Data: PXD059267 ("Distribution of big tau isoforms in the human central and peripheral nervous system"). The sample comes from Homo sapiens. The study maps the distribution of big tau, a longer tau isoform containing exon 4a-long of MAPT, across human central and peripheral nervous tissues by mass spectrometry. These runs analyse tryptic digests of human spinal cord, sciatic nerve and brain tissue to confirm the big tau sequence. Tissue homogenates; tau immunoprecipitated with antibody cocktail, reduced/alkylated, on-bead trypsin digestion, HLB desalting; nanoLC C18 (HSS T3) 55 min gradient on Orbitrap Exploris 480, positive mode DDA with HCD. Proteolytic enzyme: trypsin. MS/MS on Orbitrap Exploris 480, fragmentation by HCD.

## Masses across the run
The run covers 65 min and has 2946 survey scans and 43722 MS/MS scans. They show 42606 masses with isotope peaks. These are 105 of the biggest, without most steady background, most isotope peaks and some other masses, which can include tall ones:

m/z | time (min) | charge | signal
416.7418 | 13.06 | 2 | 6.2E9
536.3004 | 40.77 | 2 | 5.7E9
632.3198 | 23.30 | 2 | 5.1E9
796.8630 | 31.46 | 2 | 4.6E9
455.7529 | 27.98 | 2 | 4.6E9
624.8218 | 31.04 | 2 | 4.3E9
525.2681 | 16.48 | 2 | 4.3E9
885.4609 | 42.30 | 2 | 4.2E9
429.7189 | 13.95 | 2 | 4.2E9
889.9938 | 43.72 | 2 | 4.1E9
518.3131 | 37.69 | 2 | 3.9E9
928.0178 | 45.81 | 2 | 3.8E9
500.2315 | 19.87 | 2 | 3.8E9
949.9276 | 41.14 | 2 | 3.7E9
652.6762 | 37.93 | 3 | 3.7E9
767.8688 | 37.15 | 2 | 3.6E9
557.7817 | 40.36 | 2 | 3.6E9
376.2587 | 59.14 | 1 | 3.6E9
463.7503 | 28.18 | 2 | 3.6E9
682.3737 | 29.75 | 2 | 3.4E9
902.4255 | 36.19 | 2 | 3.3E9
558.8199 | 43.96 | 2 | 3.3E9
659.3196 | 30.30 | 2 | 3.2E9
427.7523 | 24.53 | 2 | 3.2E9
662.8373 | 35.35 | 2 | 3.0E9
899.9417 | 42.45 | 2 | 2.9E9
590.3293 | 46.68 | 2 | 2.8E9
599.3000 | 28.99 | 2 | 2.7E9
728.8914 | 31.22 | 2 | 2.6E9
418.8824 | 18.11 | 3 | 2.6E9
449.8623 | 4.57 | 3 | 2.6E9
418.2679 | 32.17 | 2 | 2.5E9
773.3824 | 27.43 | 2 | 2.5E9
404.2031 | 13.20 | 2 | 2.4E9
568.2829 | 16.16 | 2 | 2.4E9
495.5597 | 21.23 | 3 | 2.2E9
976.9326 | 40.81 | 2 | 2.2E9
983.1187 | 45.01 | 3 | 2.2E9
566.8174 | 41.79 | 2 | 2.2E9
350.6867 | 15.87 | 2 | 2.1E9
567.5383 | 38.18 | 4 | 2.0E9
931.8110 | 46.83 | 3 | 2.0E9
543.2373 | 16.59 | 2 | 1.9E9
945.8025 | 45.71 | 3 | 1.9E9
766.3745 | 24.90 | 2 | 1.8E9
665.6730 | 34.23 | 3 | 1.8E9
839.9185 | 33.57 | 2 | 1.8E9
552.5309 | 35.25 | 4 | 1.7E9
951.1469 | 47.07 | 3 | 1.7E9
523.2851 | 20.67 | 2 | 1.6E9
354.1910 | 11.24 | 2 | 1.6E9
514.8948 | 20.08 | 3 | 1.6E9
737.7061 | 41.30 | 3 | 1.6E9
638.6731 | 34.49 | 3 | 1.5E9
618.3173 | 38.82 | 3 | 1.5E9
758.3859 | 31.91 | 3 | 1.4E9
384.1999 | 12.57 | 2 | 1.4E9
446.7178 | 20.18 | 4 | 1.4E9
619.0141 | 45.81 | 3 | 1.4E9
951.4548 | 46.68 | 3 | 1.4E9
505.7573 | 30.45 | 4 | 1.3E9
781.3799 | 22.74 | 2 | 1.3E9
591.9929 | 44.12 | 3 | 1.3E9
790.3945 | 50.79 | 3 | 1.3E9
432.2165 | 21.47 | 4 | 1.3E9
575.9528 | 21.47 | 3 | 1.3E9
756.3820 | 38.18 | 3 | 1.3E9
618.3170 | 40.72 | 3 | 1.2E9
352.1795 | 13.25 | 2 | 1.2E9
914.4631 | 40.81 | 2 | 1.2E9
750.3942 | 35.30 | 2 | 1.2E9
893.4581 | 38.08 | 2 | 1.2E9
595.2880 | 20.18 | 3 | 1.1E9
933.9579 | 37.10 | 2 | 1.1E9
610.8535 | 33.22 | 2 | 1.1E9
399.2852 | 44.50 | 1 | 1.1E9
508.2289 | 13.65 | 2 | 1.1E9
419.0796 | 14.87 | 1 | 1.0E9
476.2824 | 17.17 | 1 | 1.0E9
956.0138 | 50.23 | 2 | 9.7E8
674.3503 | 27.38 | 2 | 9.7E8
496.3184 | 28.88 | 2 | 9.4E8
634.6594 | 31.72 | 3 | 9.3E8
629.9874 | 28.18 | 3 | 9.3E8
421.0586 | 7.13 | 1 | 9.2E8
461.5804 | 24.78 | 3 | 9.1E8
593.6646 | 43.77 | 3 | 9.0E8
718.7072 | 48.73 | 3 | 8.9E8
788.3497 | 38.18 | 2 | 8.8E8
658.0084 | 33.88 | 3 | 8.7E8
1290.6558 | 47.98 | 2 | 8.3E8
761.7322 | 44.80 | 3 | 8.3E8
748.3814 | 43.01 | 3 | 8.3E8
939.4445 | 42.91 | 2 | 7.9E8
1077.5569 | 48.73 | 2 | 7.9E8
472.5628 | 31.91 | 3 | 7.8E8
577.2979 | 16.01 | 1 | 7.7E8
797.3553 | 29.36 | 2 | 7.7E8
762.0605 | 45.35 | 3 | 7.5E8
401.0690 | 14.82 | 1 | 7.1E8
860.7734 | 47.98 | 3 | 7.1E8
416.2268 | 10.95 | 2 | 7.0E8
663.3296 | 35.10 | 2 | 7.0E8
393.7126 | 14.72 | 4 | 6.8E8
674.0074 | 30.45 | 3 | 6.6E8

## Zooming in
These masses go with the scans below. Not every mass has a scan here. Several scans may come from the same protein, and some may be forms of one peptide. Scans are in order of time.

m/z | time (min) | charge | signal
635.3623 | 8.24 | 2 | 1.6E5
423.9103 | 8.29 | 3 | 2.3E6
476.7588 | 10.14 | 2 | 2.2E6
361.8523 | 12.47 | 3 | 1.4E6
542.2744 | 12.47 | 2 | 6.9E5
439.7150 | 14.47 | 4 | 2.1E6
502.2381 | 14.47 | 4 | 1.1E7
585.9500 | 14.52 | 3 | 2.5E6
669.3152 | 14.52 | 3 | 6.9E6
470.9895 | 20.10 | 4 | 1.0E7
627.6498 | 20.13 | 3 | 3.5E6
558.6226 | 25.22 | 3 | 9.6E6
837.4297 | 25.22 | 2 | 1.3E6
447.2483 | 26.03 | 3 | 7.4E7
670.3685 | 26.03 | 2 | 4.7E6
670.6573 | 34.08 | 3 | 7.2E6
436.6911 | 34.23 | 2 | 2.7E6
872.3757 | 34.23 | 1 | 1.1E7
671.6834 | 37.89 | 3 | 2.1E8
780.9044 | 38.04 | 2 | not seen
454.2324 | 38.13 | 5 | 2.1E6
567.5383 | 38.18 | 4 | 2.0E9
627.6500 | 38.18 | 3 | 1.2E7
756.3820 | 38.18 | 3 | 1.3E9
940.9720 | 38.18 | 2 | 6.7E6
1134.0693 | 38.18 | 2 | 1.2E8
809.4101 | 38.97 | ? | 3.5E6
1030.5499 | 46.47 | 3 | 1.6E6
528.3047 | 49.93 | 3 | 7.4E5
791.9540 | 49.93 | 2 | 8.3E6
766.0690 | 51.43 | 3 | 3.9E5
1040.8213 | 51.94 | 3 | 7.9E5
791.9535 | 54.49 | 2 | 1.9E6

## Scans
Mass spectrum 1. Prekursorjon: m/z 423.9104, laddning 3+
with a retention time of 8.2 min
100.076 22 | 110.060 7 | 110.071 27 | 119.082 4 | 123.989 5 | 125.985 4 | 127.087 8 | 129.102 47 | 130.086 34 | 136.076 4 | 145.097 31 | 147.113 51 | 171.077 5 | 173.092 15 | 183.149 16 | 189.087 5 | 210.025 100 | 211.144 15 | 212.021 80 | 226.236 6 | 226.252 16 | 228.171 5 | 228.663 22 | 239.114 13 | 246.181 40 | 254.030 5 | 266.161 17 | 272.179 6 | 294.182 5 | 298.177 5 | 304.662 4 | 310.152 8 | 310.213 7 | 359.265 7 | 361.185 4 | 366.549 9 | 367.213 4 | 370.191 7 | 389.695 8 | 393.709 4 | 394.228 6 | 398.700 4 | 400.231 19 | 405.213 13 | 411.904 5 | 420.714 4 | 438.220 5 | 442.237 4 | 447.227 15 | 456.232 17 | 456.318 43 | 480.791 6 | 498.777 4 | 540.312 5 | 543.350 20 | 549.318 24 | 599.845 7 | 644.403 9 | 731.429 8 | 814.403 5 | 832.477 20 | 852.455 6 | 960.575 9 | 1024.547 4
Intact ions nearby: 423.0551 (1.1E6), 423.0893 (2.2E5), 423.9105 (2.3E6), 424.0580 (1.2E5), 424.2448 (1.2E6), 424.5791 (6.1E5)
Putative peptide: ATHKTSTSPIVK
Certainty: very high
Explained peaks: 110.071 (imm(H)), 129.102 (y1-H2O), 130.086 (y1-NH3), 145.097 (a2), 147.113 (y1), 171.077 (internal TS-H2O), 173.092 (b2), 183.149 (internal PI-CO), 189.087 (internal TS), 211.144 (internal PI), 228.171 (y2-H2O), 228.663 (y4 2+), 239.114 (internal TH), 246.181 (y2), 266.161 (internal HK), 272.179 (y5 2+), 298.177 (internal SPI), 304.662 (b6-H2O 2+), 310.152 (b3), 310.213 (internal PIV), 359.265 (y3), 366.549 (y10 3+), 398.700 (b8-H2O 2+), 400.231 (y11 3+), 447.227 (b9-H2O 2+), 456.232 (b9 2+), 456.318 (y4), 480.791 (y9 2+), 540.312 (y10-H2O 2+), 543.350 (y5), 549.318 (y10 2+), 599.845 (y11 2+), 644.403 (y6), 731.429 (y7), 814.403 (b8), 832.477 (y8), 960.575 (y9), 1024.547 (b10)

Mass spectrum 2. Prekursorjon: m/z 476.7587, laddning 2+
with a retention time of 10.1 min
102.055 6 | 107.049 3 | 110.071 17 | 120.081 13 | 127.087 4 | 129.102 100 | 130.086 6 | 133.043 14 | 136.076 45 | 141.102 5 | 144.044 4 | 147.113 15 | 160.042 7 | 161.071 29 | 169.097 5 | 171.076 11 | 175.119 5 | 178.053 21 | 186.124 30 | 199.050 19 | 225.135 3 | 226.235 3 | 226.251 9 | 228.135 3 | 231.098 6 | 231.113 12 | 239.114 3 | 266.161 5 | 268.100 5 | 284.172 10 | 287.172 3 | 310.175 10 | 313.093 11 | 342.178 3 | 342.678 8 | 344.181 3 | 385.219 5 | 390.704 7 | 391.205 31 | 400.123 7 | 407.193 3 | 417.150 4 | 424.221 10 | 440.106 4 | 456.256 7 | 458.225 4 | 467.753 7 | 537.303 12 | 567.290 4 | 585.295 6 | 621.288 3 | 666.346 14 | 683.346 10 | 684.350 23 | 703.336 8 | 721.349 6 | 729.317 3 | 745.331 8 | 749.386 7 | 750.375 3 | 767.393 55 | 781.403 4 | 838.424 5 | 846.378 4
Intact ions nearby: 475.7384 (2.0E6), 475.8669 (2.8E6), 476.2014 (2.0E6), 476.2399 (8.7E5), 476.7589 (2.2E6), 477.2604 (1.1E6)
Putative peptide: GKTELNYK
Certainty: very high
Explained peaks: 102.055 (imm(E)), 129.102 (y1-H2O), 130.086 (y1-NH3), 136.076 (imm(Y)), 147.113 (y1), 169.097 (b2-NH3), 186.124 (b2), 287.172 (b3), 310.175 (y2), 344.181 (internal TEL), 407.193 (y3-NH3), 424.221 (y3), 458.225 (internal TELN), 467.753 (precursor-H2O 2+), 537.303 (y4), 666.346 (y5), 749.386 (y6-H2O), 767.393 (y6)

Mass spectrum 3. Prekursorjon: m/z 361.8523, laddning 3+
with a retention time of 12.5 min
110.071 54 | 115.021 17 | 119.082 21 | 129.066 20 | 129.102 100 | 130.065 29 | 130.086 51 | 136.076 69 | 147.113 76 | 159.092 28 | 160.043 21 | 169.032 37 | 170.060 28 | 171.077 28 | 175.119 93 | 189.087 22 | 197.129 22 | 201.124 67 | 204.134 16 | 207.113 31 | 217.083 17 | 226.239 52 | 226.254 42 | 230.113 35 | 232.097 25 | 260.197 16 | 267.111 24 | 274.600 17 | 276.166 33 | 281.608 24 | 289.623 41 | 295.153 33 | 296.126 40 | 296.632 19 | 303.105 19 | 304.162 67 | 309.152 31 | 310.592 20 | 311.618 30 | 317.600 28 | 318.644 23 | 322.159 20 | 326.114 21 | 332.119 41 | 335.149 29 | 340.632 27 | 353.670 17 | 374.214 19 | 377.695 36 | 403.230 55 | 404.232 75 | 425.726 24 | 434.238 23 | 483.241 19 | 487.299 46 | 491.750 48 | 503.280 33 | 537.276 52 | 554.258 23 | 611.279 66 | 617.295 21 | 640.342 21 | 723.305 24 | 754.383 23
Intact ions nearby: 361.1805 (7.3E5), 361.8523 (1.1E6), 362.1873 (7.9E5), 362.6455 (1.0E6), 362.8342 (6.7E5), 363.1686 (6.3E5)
Putative peptide: TDLNHENLK
Certainty: very high
From: Creatine kinase M-type (CKM, P06732)
Explained peaks: 110.071 (imm(H)), 129.102 (y1-H2O), 130.086 (y1-NH3), 147.113 (y1), 189.087 (a2), 217.083 (b2), 260.197 (y2), 377.695 (y6 2+), 425.726 (y7-NH3 2+), 434.238 (y7 2+), 483.241 (y8-NH3 2+), 491.750 (y8 2+), 503.280 (y4), 640.342 (y5), 754.383 (y6)

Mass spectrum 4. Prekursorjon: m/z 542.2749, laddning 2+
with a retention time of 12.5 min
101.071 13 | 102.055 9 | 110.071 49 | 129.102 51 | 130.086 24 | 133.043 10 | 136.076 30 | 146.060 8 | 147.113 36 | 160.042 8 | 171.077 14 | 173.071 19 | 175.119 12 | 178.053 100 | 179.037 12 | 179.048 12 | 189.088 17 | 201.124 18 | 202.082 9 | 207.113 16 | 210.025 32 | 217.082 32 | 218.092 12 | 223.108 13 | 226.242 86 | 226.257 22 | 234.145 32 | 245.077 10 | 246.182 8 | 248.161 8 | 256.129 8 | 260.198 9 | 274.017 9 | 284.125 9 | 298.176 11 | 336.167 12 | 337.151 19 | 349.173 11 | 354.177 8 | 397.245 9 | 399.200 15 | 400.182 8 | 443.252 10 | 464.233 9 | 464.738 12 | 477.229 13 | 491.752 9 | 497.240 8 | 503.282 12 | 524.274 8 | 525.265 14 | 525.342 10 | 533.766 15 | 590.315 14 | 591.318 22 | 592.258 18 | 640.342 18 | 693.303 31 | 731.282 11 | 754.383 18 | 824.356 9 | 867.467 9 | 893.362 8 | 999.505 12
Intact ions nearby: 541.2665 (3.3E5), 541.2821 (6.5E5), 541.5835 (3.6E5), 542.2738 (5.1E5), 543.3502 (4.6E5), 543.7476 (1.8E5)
Same neutral mass as scan 3, at another charge and at about the same time. Shared peaks include scan 3's b2, y1, y2, y4, y5, y6 and y8 2+.
Putative peptide: TDLNHENLK
Certainty: very high
From: Creatine kinase M-type (CKM, P06732)
Explained peaks: 102.055 (imm(E)), 110.071 (imm(H)), 129.102 (y1-H2O), 130.086 (y1-NH3), 147.113 (y1), 189.088 (a2), 217.082 (b2), 260.198 (y2), 491.752 (y8 2+), 503.282 (y4), 533.766 (precursor-NH3 2+), 640.342 (y5), 754.383 (y6), 824.356 (b7), 867.467 (y7)

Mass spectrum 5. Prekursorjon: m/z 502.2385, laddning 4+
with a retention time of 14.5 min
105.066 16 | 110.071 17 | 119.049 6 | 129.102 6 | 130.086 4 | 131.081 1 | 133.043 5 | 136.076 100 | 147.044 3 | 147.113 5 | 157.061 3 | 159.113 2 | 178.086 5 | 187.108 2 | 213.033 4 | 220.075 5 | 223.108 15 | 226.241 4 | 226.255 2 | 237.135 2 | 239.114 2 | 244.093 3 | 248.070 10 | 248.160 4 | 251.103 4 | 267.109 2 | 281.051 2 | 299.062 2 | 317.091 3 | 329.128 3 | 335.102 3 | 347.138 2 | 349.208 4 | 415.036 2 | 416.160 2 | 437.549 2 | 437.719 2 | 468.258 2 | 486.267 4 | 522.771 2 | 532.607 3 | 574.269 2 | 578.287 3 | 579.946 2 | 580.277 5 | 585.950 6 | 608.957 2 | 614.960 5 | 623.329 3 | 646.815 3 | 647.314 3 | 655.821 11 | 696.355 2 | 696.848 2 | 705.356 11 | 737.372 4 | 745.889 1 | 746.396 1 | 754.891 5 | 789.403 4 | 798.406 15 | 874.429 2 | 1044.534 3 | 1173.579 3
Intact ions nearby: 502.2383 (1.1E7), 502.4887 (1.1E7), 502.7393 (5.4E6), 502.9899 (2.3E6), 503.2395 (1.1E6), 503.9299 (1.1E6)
Putative peptide: YSC[Carbamidomethyl]SVVHEGLHNHHTTK
Certainty: very high
Explained peaks: 110.071 (imm(H)), 129.102 (y1-H2O), 130.086 (y1-NH3), 133.043 (imm(C(cam))), 136.076 (imm(Y)), 147.113 (y1), 159.113 (internal SV-CO), 187.108 (internal SV), 220.075 (internal SC[Carbamidomethyl]-CO), 223.108 (a2), 237.135 (internal VH), 239.114 (internal HT), 248.070 (internal SC[Carbamidomethyl]), 248.160 (y2), 251.103 (b2), 267.109 (internal HE), 317.091 (internal SC[Carbamidomethyl]S-H2O), 329.128 (internal C[Carbamidomethyl]SV-H2O), 335.102 (internal SC[Carbamidomethyl]S), 347.138 (internal C[Carbamidomethyl]SV), 349.208 (y3), 437.549 (y11 3+), 437.719 (y7 2+), 468.258 (y4-H2O), 486.267 (y4), 522.771 (y9 2+), 532.607 (y14 3+), 578.287 (y10-H2O 2+), 585.950 (y15 3+), 614.960 (y16 3+), 623.329 (y5), 646.815 (y11-H2O 2+), 647.314 (y11-NH3 2+), 655.821 (y11 2+), 696.355 (y12-H2O 2+), 696.848 (y12-NH3 2+), 705.356 (y12 2+), 737.372 (y6), 745.889 (y13-H2O 2+), 746.396 (y13-H2O 2+ iso1), 754.891 (y13 2+), 789.403 (y14-H2O 2+), 798.406 (y14 2+), 874.429 (y7), 1044.534 (y9), 1173.579 (y10)

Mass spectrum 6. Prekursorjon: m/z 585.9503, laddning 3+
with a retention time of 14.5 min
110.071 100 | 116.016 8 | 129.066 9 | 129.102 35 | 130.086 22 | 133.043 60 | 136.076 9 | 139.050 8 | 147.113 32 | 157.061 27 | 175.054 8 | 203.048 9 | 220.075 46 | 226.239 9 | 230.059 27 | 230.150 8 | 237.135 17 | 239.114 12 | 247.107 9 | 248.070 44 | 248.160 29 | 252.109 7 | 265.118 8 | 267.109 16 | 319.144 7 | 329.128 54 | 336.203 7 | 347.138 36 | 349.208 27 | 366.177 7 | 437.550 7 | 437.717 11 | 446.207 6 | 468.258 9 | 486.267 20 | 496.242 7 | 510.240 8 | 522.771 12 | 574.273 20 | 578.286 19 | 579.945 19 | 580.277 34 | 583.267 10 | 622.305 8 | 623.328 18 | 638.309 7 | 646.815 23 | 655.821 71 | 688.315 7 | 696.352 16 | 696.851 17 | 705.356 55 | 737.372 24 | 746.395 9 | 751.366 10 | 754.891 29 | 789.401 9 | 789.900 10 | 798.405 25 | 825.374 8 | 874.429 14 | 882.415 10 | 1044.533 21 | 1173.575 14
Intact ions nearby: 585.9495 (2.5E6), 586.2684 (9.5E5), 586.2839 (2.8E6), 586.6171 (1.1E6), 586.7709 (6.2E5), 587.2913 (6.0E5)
Relative to scan 5, the neutral mass is about 250.10 Da lighter. The peaks in common include that scan's y7 2+, y9, y9 2+, y10, y11 2+, y12 2+, y13 2+ and y14 2+.
Putative peptide: C[Carbamidomethyl]SVVHEGLHNHHTTK
Certainty: very high
Explained peaks: 110.071 (imm(H)), 129.102 (y1-H2O), 130.086 (y1-NH3), 133.043 (a1), 147.113 (y1), 220.075 (a2), 230.059 (b2-H2O), 230.150 (y2-H2O), 237.135 (internal VH), 239.114 (internal HT), 248.070 (b2), 248.160 (y2), 252.109 (internal HN), 267.109 (internal HE), 319.144 (a3), 329.128 (b3-H2O), 336.203 (internal VVH), 347.138 (b3), 349.208 (y3), 366.177 (internal VHE), 437.717 (y7 2+), 446.207 (b4), 468.258 (y4-H2O), 486.267 (y4), 510.240 (b9 2+), 522.771 (y9 2+), 578.286 (y10-H2O 2+), 579.945 (precursor-H2O 3+), 580.277 (precursor-NH3 3+), 583.267 (b5), 623.328 (y5), 646.815 (y11-H2O 2+), 655.821 (y11 2+), 696.352 (y12-H2O 2+), 696.851 (y12-H2O 2+ iso1), 705.356 (y12 2+), 737.372 (y6), 754.891 (y13 2+), 789.401 (y14-H2O 2+), 789.900 (y14-NH3 2+), 798.405 (y14 2+), 874.429 (y7), 882.415 (b8), 1044.533 (y9), 1173.575 (y10)

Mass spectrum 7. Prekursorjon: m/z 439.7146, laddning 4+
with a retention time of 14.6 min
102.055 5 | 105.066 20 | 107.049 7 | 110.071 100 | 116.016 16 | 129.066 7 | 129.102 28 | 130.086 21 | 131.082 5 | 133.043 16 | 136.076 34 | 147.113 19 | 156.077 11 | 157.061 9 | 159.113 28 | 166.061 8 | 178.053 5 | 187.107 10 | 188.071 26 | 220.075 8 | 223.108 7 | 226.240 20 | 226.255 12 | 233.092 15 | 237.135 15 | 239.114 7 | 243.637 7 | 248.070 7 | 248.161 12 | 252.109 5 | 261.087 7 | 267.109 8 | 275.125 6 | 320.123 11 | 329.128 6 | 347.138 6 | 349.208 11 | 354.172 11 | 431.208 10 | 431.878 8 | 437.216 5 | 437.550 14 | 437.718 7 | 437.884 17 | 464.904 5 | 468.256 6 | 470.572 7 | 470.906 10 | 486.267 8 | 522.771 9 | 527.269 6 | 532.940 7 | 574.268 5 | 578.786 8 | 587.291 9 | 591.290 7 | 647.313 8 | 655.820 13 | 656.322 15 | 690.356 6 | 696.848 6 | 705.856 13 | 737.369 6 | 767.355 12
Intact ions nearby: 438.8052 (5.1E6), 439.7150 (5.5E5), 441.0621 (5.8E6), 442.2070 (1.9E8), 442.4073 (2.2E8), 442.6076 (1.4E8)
The same neutral mass as scan 6, at another charge and at about the same time. Recurring here: scan 6's y1, y2, y3, y4, y6, y7 2+, y9 2+ and y11 2+.
Putative peptide: C[Carbamidomethyl]SVVHEGLHNHHTTK
Certainty: very high
Explained peaks: 102.055 (imm(E)), 110.071 (imm(H)), 129.102 (y1-H2O), 130.086 (y1-NH3), 133.043 (a1), 147.113 (y1), 220.075 (a2), 243.637 (y4 2+), 248.070 (b2), 248.161 (y2), 329.128 (b3-H2O), 347.138 (b3), 349.208 (y3), 437.216 (internal HEGL), 437.550 (y11 3+), 437.718 (y7 2+), 437.884 (y11 3+ iso1), 468.256 (y4-H2O), 470.572 (y12 3+), 470.906 (y12 3+ iso1), 486.267 (y4), 522.771 (y9 2+), 587.291 (y10 2+), 647.313 (y11-NH3 2+), 655.820 (y11 2+), 656.322 (y11 2+ iso1), 696.848 (y12-NH3 2+), 737.369 (y6)

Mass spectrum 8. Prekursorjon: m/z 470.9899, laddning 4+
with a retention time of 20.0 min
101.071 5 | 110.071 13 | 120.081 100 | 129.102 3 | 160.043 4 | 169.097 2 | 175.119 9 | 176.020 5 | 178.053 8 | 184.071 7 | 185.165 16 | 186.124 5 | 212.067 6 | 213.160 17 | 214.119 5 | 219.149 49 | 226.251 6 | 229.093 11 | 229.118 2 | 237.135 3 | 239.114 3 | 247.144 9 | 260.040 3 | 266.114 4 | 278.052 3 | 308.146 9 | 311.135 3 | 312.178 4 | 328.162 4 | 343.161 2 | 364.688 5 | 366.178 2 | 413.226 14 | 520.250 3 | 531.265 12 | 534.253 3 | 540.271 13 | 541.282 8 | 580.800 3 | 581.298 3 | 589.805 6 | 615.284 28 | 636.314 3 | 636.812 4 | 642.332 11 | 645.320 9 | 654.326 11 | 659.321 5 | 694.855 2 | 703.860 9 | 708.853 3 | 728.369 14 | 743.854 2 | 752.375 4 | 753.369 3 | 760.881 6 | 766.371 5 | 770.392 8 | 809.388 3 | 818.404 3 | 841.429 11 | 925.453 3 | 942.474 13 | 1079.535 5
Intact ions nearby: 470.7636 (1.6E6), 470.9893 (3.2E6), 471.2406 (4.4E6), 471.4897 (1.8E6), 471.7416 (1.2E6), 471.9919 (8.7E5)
Putative peptide: FVNNVEVHTAQTQTHR
Certainty: very high
Explained peaks: 101.071 (imm(Q)), 110.071 (imm(H)), 120.081 (imm(F)), 175.119 (y1), 186.124 (internal VN-CO), 214.119 (internal VN), 219.149 (a2), 229.093 (internal NN), 229.118 (internal VE), 237.135 (internal VH), 239.114 (internal HT), 247.144 (b2), 312.178 (y2), 328.162 (internal VNN), 343.161 (internal NVE), 366.178 (internal EVH), 413.226 (y3), 531.265 (y9-H2O 2+), 540.271 (y9 2+), 541.282 (y4), 580.800 (y10-H2O 2+), 581.298 (y10-H2O 2+ iso1), 589.805 (y10 2+), 642.332 (y5), 645.320 (y11-H2O 2+), 654.326 (y11 2+), 694.855 (y12-H2O 2+), 703.860 (y12 2+), 752.375 (y6-H2O), 753.369 (y6-NH3), 760.881 (y13 2+), 770.392 (y6), 809.388 (y14-NH3 2+), 841.429 (y7), 925.453 (y8-NH3), 942.474 (y8), 1079.535 (y9)

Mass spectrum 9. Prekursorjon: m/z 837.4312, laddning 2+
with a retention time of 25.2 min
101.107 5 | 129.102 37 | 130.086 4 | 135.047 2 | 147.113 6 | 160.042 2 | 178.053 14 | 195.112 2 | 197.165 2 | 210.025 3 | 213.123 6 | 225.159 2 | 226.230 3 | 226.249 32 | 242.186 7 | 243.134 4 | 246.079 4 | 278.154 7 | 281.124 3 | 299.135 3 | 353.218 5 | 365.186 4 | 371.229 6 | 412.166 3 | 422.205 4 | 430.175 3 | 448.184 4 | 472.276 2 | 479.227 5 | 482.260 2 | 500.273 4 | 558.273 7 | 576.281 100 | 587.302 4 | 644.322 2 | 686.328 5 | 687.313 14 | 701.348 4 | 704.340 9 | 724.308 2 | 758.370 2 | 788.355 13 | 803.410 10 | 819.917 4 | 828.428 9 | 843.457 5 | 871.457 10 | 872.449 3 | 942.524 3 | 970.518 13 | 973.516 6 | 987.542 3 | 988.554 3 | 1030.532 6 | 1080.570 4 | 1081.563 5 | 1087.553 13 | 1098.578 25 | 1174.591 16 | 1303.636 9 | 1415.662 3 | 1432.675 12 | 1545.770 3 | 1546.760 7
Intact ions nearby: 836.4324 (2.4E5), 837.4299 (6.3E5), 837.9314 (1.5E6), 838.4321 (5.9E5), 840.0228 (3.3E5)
Putative peptide: KLEESGGGLVQPGGSMK
Certainty: very high
Explained peaks: 101.107 (a1), 129.102 (y1-H2O), 130.086 (y1-NH3), 147.113 (y1), 225.159 (b2-NH3), 242.186 (b2), 243.134 (internal LE), 278.154 (y2), 299.135 (internal PGGS), 353.218 (b3-H2O), 365.186 (y3), 371.229 (b3), 422.205 (y4), 430.175 (internal PGGSM), 472.276 (a4), 479.227 (y5), 482.260 (b4-H2O), 500.273 (b4), 558.273 (y6-H2O), 576.281 (y6), 587.302 (b5), 644.322 (b6), 686.328 (y7-H2O), 687.313 (y7-NH3), 701.348 (b7), 704.340 (y7), 758.370 (b8), 803.410 (y8), 828.428 (precursor-H2O 2+), 843.457 (a9), 871.457 (b9), 942.524 (a10), 970.518 (b10), 973.516 (y10), 1030.532 (y11), 1080.570 (b11-H2O), 1081.563 (b11-NH3), 1087.553 (y12), 1098.578 (b11), 1174.591 (y13), 1303.636 (y14), 1415.662 (y15-NH3), 1432.675 (y15), 1545.770 (y16)

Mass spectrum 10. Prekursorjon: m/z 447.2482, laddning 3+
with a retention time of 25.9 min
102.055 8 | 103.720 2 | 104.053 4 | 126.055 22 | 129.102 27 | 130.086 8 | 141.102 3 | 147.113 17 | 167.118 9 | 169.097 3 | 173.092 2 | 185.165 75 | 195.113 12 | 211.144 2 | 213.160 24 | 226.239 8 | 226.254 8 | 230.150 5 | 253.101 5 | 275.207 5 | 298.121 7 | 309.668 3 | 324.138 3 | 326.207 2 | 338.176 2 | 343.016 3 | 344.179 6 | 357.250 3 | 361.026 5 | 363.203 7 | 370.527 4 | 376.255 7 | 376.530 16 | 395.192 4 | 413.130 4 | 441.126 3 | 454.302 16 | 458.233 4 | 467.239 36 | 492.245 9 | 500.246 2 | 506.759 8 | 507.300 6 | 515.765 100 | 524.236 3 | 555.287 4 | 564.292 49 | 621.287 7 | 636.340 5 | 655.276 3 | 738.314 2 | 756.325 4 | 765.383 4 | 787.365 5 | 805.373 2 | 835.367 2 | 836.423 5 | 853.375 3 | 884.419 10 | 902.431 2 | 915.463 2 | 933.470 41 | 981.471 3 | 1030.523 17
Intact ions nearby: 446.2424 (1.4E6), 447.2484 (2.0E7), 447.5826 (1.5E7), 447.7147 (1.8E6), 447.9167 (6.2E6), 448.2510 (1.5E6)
Putative peptide: VLPPPAEEMTKK
Certainty: very high
Explained peaks: 102.055 (imm(E)), 104.053 (imm(M)), 129.102 (y1-H2O), 130.086 (y1-NH3), 141.102 (internal PA-CO), 147.113 (y1), 167.118 (internal PP-CO), 169.097 (internal PA), 185.165 (a2), 195.113 (internal PP), 211.144 (internal LP), 213.160 (b2), 230.150 (internal TK), 275.207 (y2), 309.668 (y5-H2O 2+), 344.179 (y9 3+), 363.203 (internal PPPA), 376.255 (y3), 376.530 (y10 3+), 395.192 (internal PPAE), 458.233 (y8-H2O 2+), 467.239 (y8 2+), 492.245 (internal PPPAE), 506.759 (y9-H2O 2+), 507.300 (y4), 515.765 (y9 2+), 524.236 (internal PPAEE), 555.287 (y10-H2O 2+), 564.292 (y10 2+), 621.287 (internal PPPAEE), 636.340 (y5), 655.276 (internal PPAEEM), 765.383 (y6), 836.423 (y7), 915.463 (y8-H2O), 933.470 (y8), 1030.523 (y9)

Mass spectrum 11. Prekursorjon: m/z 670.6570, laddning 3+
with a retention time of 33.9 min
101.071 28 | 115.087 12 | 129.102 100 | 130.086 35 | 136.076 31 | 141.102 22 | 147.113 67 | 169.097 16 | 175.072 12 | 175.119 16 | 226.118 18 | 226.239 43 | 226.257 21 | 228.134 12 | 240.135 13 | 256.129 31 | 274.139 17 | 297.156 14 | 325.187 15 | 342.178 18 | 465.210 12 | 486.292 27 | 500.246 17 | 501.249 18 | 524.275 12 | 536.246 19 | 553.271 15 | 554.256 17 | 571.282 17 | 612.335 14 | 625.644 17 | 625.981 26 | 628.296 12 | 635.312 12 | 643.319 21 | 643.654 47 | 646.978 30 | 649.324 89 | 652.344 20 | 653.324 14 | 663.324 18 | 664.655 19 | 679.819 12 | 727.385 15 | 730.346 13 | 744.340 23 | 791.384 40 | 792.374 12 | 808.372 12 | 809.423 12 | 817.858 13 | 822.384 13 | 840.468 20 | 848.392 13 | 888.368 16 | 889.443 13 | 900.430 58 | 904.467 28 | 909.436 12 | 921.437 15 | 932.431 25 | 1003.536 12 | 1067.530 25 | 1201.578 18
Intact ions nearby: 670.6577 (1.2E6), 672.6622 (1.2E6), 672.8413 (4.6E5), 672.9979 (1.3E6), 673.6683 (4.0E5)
Putative peptide: unidentified

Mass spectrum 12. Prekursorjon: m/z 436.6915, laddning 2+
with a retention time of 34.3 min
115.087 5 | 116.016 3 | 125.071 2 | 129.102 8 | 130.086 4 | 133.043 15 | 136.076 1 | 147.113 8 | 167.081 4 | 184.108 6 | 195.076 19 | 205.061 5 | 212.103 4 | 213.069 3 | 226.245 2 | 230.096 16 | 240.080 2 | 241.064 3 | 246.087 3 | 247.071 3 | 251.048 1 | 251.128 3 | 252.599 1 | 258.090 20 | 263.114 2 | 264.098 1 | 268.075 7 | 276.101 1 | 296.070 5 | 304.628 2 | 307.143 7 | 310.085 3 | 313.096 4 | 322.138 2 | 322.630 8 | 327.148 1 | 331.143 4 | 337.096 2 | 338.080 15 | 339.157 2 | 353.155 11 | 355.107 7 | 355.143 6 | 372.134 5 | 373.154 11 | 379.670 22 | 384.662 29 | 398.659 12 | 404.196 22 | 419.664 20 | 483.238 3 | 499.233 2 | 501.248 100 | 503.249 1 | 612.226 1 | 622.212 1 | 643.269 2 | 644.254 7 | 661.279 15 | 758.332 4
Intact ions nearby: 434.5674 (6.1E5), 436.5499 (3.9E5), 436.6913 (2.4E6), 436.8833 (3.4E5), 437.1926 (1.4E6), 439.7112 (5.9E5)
Putative peptide: NPC[Carbamidomethyl]PPC[Carbamidomethyl]K
Certainty: very high
Explained peaks: 129.102 (y1-H2O), 130.086 (y1-NH3), 133.043 (imm(C(cam))), 147.113 (y1), 184.108 (a2), 195.076 (b2-NH3), 212.103 (b2), 230.096 (internal PC[Carbamidomethyl]-CO), 251.128 (y4 2+), 258.090 (internal PC[Carbamidomethyl]), 307.143 (y2), 322.630 (y5-NH3 2+), 331.143 (y5 2+), 355.107 (b3-NH3), 355.143 (internal PC[Carbamidomethyl]P), 372.134 (b3), 379.670 (y6 2+), 404.196 (y3), 483.238 (y4-H2O), 501.248 (y4), 612.226 (internal PC[Carbamidomethyl]PPC[Carbamidomethyl]), 644.254 (y5-NH3), 661.279 (y5), 758.332 (y6)

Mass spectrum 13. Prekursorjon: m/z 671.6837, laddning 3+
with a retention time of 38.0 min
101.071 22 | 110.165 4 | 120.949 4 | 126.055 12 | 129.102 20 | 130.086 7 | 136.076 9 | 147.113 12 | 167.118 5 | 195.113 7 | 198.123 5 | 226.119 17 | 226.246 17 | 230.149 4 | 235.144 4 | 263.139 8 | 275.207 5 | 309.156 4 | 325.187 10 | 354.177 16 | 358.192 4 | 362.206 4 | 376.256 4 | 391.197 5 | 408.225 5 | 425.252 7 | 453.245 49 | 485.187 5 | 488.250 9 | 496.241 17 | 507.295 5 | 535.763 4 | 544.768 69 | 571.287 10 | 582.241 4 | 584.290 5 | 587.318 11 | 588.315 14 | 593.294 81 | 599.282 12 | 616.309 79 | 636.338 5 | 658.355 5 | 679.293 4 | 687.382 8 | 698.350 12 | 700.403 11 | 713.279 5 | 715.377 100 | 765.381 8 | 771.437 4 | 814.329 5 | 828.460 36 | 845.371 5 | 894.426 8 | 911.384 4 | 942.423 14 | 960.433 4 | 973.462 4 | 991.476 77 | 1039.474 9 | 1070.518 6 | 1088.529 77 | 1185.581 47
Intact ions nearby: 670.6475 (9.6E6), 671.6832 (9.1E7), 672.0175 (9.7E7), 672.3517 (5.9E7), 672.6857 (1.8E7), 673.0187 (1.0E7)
Putative peptide: [Carbamidomethyl]-APQVYVLPPPEEEMTKK
Certainty: moderate
Explained peaks: 101.071 (a1), 129.102 (y1-H2O), 130.086 (y1-NH3), 136.076 (imm(Y)), 147.113 (y1), 167.118 (internal PP-CO), 195.113 (internal PP), 198.123 (a2), 226.119 (b2), 230.149 (internal TK), 235.144 (internal VY-CO), 263.139 (internal VY), 275.207 (y2), 325.187 (internal PQV), 354.177 (b3), 362.206 (internal VYV), 376.256 (y3), 391.197 (internal QVY), 425.252 (a4), 453.245 (b4), 485.187 (internal PEEE), 488.250 (internal PQVY), 496.241 (y8 2+), 507.295 (y4), 535.763 (y9-H2O 2+), 544.768 (y9 2+), 582.241 (internal PPEEE), 584.290 (y10-H2O 2+), 587.318 (internal PQVYV), 588.315 (a5), 593.294 (y10 2+), 599.282 (b5-NH3), 616.309 (b5), 636.338 (y5), 679.293 (internal PPPEEE), 687.382 (a6), 698.350 (b6-NH3), 700.403 (internal PQVYVL), 713.279 (internal PPEEEM), 715.377 (b6), 765.381 (y6), 828.460 (b7), 894.426 (y7), 973.462 (y8-H2O), 991.476 (y8), 1070.518 (y9-H2O), 1088.529 (y9), 1185.581 (y10)

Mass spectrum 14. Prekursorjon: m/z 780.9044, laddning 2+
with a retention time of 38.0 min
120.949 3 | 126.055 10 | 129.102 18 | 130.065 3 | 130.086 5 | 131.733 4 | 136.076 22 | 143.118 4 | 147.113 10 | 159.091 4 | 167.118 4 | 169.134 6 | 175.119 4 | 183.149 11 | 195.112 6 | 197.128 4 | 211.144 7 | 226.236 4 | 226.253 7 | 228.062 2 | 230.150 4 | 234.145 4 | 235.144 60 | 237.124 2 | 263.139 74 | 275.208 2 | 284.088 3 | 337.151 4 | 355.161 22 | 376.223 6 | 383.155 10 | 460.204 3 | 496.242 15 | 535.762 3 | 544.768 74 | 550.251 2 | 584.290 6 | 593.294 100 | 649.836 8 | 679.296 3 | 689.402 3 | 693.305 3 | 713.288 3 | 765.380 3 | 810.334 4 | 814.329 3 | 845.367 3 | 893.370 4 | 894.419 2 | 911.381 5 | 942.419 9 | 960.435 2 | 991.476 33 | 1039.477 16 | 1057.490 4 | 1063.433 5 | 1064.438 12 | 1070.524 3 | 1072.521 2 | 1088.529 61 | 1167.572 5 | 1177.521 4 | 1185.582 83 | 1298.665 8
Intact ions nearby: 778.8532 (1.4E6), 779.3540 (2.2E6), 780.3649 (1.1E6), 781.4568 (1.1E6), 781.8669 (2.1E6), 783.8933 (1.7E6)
Putative peptide: YVLPPPEEEMTKK
Certainty: very high
Explained peaks: 129.102 (y1-H2O), 130.086 (y1-NH3), 136.076 (imm(Y)), 147.113 (y1), 167.118 (internal PP-CO), 183.149 (internal LP-CO), 195.112 (internal PP), 211.144 (internal LP), 230.150 (internal TK), 235.144 (a2), 263.139 (b2), 275.208 (y2), 376.223 (b3), 496.242 (y8 2+), 535.762 (y9-H2O 2+), 544.768 (y9 2+), 550.251 (internal PPPEE), 584.290 (y10-H2O 2+), 593.294 (y10 2+), 649.836 (y11 2+), 679.296 (internal PPPEEE), 765.380 (y6), 894.419 (y7), 991.476 (y8), 1070.524 (y9-H2O), 1088.529 (y9), 1167.572 (y10-H2O), 1185.582 (y10), 1298.665 (y11)

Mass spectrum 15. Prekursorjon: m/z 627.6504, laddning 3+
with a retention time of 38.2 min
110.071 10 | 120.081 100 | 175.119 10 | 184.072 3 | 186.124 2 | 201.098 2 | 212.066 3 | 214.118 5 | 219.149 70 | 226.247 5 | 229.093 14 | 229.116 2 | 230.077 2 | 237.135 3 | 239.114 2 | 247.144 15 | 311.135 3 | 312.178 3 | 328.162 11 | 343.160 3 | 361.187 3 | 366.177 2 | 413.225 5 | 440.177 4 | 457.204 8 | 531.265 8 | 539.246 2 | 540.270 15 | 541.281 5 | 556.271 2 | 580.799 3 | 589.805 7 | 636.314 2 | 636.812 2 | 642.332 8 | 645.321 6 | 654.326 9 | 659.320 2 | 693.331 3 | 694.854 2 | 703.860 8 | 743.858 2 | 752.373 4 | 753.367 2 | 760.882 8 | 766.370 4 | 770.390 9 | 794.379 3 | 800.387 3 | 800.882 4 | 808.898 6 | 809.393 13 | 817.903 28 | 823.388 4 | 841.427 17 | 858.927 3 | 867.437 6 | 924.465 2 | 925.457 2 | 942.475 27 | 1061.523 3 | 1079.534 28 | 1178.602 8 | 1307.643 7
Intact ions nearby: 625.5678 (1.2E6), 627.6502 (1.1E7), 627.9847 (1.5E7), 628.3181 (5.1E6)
The same neutral mass as scan 8, at another charge, but 18 min later. Recurring here: that scan's y7, y8, y9, y9 2+, y10 2+, y11 2+, y12 2+ and y13 2+.
Putative peptide: FVNNVEVHTAQTQTHR
Certainty: very high
Explained peaks: 110.071 (imm(H)), 120.081 (imm(F)), 175.119 (y1), 186.124 (internal VN-CO), 201.098 (internal NN-CO), 214.118 (internal VN), 219.149 (a2), 229.093 (internal NN), 237.135 (internal VH), 239.114 (internal HT), 247.144 (b2), 312.178 (y2), 328.162 (internal VNN), 343.160 (internal NVE), 361.187 (b3), 366.177 (internal EVH), 413.225 (y3), 457.204 (internal NNVE), 531.265 (y9-H2O 2+), 540.270 (y9 2+), 541.281 (y4), 580.799 (y10-H2O 2+), 589.805 (y10 2+), 642.332 (y5), 645.321 (y11-H2O 2+), 654.326 (y11 2+), 694.854 (y12-H2O 2+), 703.860 (y12 2+), 752.373 (y6-H2O), 753.367 (y6-NH3), 760.882 (y13 2+), 770.390 (y6), 808.898 (y14-H2O 2+), 809.393 (y14-NH3 2+), 817.903 (y14 2+), 841.427 (y7), 858.927 (y15-NH3 2+), 867.437 (y15 2+), 924.465 (y8-H2O), 925.457 (y8-NH3), 942.475 (y8), 1061.523 (y9-H2O), 1079.534 (y9), 1178.602 (y10), 1307.643 (y11)

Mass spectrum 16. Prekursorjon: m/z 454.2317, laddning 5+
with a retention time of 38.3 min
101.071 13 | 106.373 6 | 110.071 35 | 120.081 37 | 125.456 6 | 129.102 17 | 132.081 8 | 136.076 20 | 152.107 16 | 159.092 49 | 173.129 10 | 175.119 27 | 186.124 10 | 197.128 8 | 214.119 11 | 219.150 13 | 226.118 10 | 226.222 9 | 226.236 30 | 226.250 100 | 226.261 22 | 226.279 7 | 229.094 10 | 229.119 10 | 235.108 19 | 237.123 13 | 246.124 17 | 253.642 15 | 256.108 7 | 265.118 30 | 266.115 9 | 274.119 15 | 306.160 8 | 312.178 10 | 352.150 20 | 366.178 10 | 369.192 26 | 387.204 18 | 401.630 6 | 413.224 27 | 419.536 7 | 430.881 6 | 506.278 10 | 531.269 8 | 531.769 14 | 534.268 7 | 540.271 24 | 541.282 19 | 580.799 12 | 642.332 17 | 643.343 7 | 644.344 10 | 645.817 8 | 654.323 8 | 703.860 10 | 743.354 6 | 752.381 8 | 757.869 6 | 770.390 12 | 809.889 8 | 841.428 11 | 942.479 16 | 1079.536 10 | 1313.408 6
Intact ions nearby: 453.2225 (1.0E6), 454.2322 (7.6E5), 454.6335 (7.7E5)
Compared with scan 8, this peptide measures about 386.19 Da heavier. The peaks in common include that scan's y5, y6, y7, y8, y9, y9 2+, y11 2+ and y12 2+.
Putative peptide: ISWFVNNVEVHTAQTQTHR
Certainty: very high
Explained peaks: 101.071 (imm(Q)), 110.071 (imm(H)), 120.081 (imm(F)), 159.092 (imm(W)), 173.129 (a2), 175.119 (y1), 186.124 (internal VN-CO), 214.119 (internal VN), 229.094 (internal NN), 229.119 (internal VE), 246.124 (internal SW-CO), 256.108 (internal SW-H2O), 274.119 (internal SW), 312.178 (y2), 366.178 (internal EVH), 369.192 (b3-H2O), 387.204 (b3), 413.224 (y3), 506.278 (a4), 531.269 (y9-H2O 2+), 534.268 (b4), 540.271 (y9 2+), 541.282 (y4), 580.799 (y10-H2O 2+), 642.332 (y5), 645.817 (y11-NH3 2+), 654.323 (y11 2+), 703.860 (y12 2+), 752.381 (y6-H2O), 770.390 (y6), 841.428 (y7), 942.479 (y8), 1079.536 (y9)

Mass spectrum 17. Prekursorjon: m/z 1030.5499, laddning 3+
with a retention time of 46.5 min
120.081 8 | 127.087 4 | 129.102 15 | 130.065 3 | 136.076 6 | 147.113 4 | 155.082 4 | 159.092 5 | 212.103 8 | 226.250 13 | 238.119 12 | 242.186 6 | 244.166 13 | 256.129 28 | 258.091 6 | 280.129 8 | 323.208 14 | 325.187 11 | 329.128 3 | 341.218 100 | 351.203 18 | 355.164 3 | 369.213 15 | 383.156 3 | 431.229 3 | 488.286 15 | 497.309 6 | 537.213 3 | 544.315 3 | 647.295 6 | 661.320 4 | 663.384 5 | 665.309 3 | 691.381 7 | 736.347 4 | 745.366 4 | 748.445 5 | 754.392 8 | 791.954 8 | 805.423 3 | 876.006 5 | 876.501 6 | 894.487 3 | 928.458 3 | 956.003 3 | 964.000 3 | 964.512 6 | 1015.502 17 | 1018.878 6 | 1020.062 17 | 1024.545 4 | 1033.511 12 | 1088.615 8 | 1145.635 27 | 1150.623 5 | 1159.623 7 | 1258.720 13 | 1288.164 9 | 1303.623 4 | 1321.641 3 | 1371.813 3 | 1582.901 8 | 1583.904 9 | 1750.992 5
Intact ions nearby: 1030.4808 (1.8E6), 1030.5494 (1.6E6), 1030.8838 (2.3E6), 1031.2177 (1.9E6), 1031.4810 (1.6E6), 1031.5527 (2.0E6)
Putative peptide: PTIKPC[Carbamidomethyl]PPC[Carbamidomethyl]KC[Carbamidomethyl]PAPNLLGGPSVFIFPPK
Certainty: high
Explained peaks: 120.081 (imm(F)), 127.087 (internal GP-CO), 129.102 (y1-H2O), 147.113 (y1), 155.082 (internal GP), 212.103 (internal PN), 242.186 (internal IK), 244.166 (y2), 258.091 (internal PC[Carbamidomethyl]), 323.208 (y3-H2O), 325.187 (internal PNL), 329.128 (internal C[Carbamidomethyl]PA), 341.218 (y3), 431.229 (internal PSVF), 488.286 (y4), 544.315 (internal PSVFI), 661.320 (b11-H2O 2+), 691.381 (internal PSVFIF), 745.366 (b13-H2O 2+), 748.445 (y6), 791.954 (y15 2+), 876.006 (y17 2+), 876.501 (y17 2+ iso1), 964.000 (b17-H2O 2+), 964.512 (y26 3+), 1020.062 (y19 2+), 1024.545 (precursor-H2O 3+), 1088.615 (y10), 1145.635 (y11), 1258.720 (y12), 1371.813 (y13), 1582.901 (y15), 1583.904 (y15 iso1), 1750.992 (y17)

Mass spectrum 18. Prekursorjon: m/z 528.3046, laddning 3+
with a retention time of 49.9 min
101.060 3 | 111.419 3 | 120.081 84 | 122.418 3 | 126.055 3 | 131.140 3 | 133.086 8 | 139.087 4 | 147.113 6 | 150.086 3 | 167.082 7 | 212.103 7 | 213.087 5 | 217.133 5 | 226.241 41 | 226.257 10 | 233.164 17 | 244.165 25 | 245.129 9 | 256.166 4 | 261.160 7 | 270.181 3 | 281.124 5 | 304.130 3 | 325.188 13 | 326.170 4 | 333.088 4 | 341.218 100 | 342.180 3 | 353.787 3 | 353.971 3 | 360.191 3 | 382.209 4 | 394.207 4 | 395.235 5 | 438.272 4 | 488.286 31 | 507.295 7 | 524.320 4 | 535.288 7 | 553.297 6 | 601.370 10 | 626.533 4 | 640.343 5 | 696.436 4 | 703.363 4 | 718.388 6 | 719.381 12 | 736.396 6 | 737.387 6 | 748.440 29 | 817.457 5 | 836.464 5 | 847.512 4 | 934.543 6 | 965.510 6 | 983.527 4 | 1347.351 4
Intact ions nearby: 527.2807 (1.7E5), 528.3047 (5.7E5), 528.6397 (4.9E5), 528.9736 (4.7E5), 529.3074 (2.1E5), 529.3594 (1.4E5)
Against scan 17, this peptide measures about 1506.74 Da lighter. Shared peaks include scan 17's y1, y2, y3, y4 and y6.
Putative peptide: PNLLGGPSVFIFPPK
Certainty: very high
Explained peaks: 120.081 (imm(F)), 147.113 (y1), 212.103 (b2), 217.133 (internal FP-CO), 233.164 (internal FI-CO), 244.165 (y2), 245.129 (internal FP), 261.160 (internal FI), 325.188 (b3), 341.218 (y3), 342.180 (internal FPP), 438.272 (b4), 488.286 (y4), 507.295 (y9-H2O 2+), 535.288 (b6-NH3), 601.370 (y5), 718.388 (b8-H2O), 719.381 (b8-NH3), 736.396 (b8), 748.440 (y6), 817.457 (b9-H2O), 847.512 (y7), 934.543 (y8), 965.510 (b10-NH3)

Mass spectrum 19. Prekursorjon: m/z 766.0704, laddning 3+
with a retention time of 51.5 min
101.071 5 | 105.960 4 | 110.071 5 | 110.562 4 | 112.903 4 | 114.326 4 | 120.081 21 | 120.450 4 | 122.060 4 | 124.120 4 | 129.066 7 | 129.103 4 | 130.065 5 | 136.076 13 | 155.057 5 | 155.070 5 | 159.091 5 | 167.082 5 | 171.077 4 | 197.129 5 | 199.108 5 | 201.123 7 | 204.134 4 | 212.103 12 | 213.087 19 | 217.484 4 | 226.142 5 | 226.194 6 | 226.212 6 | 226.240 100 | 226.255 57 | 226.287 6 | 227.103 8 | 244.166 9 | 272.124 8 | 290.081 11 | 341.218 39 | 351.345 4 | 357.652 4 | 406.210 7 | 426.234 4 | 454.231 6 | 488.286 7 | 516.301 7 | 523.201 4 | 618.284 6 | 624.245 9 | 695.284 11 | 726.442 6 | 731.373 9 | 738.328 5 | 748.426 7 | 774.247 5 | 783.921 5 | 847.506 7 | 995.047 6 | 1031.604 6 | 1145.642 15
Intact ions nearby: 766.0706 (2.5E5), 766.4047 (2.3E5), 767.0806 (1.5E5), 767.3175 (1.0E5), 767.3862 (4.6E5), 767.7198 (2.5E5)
Relative to scan 18, this peptide measures about 713.30 Da heavier. The peaks in common include scan 18's y2, y3, y4, y6 and y7.
Putative peptide: PC[Carbamidomethyl]KC[Carbamidomethyl]PAPNLLGGPSVFIFPPK
Certainty: high
Explained peaks: 120.081 (imm(F)), 129.103 (y1-H2O), 212.103 (internal GGP), 244.166 (y2), 341.218 (y3), 357.652 (b6 2+), 488.286 (y4), 516.301 (y9 2+), 748.426 (y6), 847.506 (y7), 1031.604 (y9), 1145.642 (y11)

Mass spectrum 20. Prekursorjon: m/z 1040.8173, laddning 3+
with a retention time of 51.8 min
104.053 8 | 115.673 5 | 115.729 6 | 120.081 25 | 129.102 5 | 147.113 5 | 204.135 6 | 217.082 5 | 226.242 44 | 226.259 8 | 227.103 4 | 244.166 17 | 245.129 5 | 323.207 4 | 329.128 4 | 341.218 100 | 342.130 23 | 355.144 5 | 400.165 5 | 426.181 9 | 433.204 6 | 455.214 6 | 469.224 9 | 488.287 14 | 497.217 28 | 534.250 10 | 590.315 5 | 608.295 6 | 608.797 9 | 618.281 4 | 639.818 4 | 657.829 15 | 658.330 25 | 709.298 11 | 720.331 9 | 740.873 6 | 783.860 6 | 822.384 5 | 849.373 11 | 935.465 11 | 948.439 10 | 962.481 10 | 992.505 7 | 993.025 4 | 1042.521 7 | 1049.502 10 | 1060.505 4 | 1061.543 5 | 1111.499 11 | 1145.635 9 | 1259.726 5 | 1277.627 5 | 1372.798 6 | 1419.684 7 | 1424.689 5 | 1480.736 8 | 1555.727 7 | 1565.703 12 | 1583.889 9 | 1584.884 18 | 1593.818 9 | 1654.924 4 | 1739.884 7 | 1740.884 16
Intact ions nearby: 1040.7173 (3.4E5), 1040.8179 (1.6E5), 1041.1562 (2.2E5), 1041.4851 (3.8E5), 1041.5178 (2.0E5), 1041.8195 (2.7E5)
Putative peptide: KQVTLTC[Carbamidomethyl]MVTDFMPEDIYVEWTNN[Deamidated]GK
Certainty: high
Other possibilities: KQVTLTC[Carbamidomethyl]MVTDFMPEDIYVEWTN[Deamidated]NGK - very low
Explained peaks, taking the likeliest candidate: 104.053 (imm(M)), 120.081 (b2-H2O 2+), 129.102 (y1-H2O), 147.113 (y1), 204.135 (y2), 342.130 (internal PED), 433.204 (y4), 455.214 (internal PEDI), 534.250 (y5), 720.331 (y6), 849.373 (y7), 948.439 (y8), 962.481 (b8), 1061.543 (b9), 1111.499 (y9), 1277.627 (b11), 1424.689 (b12), 1555.727 (b13), 1565.703 (y13)

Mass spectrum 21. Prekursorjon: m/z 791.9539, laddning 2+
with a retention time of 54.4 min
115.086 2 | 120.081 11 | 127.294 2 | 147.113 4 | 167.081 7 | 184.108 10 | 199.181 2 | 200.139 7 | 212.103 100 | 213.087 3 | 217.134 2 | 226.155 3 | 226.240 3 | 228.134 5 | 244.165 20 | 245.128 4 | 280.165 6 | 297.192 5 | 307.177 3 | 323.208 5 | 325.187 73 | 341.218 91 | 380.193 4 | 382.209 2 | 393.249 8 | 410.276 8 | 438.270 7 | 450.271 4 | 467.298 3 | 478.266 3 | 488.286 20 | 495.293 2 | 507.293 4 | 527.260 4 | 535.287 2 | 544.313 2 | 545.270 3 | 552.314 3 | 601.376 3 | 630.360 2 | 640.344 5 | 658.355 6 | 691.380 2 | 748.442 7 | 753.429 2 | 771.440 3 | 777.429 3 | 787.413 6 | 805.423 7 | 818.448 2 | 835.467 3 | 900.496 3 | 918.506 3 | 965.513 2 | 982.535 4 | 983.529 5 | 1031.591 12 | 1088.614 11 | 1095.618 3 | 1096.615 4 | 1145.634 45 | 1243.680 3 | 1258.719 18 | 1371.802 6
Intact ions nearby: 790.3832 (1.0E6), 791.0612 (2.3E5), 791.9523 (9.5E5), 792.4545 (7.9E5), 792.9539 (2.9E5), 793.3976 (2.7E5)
The same neutral mass as scan 18, in a different charge state, but 4 min later. The peaks in common include that scan's b3, b4, y1, y2, y3, y4, y5 and y6.
Putative peptide: PNLLGGPSVFIFPPK
Certainty: very high
Explained peaks: 120.081 (imm(F)), 147.113 (y1), 184.108 (a2), 200.139 (internal NL-CO), 212.103 (b2), 217.134 (internal FP-CO), 226.155 (y2-H2O), 228.134 (internal NL), 244.165 (y2), 245.128 (internal FP), 297.192 (a3), 307.177 (b3-H2O), 323.208 (y3-H2O), 325.187 (b3), 341.218 (y3), 410.276 (a4), 438.270 (b4), 467.298 (a5), 478.266 (b5-NH3), 488.286 (y4), 495.293 (b5), 507.293 (y9-H2O 2+), 535.287 (b6-NH3), 544.313 (internal PSVFI), 552.314 (b6), 601.376 (y5), 691.380 (internal PSVFIF), 748.442 (y6), 818.448 (b9-NH3), 835.467 (b9), 965.513 (b10-NH3), 982.535 (b10), 1031.591 (y9), 1088.614 (y10), 1095.618 (b11), 1096.615 (b11 iso1), 1145.634 (y11), 1258.719 (y12), 1371.802 (y13)

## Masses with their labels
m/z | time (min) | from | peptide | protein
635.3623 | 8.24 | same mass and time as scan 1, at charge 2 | ATHKTSTSPIVK | -
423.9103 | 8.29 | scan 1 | ATHKTSTSPIVK | -
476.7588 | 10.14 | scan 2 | GKTELNYK | -
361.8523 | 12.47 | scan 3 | TDLNHENLK | CKM
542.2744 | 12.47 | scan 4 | TDLNHENLK | CKM
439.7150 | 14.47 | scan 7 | C[Carbamidomethyl]SVVHEGLHNHHTTK | -
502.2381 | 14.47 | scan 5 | YSC[Carbamidomethyl]SVVHEGLHNHHTTK | -
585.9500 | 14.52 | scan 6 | C[Carbamidomethyl]SVVHEGLHNHHTTK | -
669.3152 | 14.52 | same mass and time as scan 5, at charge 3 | YSC[Carbamidomethyl]SVVHEGLHNHHTTK | -
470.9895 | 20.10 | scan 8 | FVNNVEVHTAQTQTHR | -
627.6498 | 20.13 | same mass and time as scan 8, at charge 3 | FVNNVEVHTAQTQTHR | -
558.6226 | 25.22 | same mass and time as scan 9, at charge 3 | KLEESGGGLVQPGGSMK | -
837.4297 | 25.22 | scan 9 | KLEESGGGLVQPGGSMK | -
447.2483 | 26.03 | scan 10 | VLPPPAEEMTKK | -
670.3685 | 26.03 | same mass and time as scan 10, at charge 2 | VLPPPAEEMTKK | -
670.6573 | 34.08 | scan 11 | unknown | -
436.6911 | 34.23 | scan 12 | NPC[Carbamidomethyl]PPC[Carbamidomethyl]K | -
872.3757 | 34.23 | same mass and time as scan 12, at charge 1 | NPC[Carbamidomethyl]PPC[Carbamidomethyl]K | -
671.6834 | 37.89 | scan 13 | [Carbamidomethyl]-APQVYVLPPPEEEMTKK (uncertain) | -
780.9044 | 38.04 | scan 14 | YVLPPPEEEMTKK | -
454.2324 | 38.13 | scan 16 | ISWFVNNVEVHTAQTQTHR | -
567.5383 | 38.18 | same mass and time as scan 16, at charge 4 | ISWFVNNVEVHTAQTQTHR | -
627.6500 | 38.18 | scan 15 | FVNNVEVHTAQTQTHR | -
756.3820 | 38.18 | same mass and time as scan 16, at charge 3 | ISWFVNNVEVHTAQTQTHR | -
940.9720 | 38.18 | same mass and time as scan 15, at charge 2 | FVNNVEVHTAQTQTHR | -
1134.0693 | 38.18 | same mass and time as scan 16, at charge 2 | ISWFVNNVEVHTAQTQTHR | -
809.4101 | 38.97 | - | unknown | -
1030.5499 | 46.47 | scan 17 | PTIKPC[Carbamidomethyl]PPC[Carbamidomethyl]KC[Carbamidomethyl]PAPNLLGGPSVFIFPPK | -
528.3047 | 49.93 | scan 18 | PNLLGGPSVFIFPPK | -
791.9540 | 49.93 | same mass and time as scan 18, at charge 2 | PNLLGGPSVFIFPPK | -
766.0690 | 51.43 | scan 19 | PC[Carbamidomethyl]KC[Carbamidomethyl]PAPNLLGGPSVFIFPPK | -
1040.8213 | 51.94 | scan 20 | KQVTLTC[Carbamidomethyl]MVTDFMPEDIYVEWTNN[Deamidated]GK (site uncertain) | -
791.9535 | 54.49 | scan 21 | PNLLGGPSVFIFPPK | -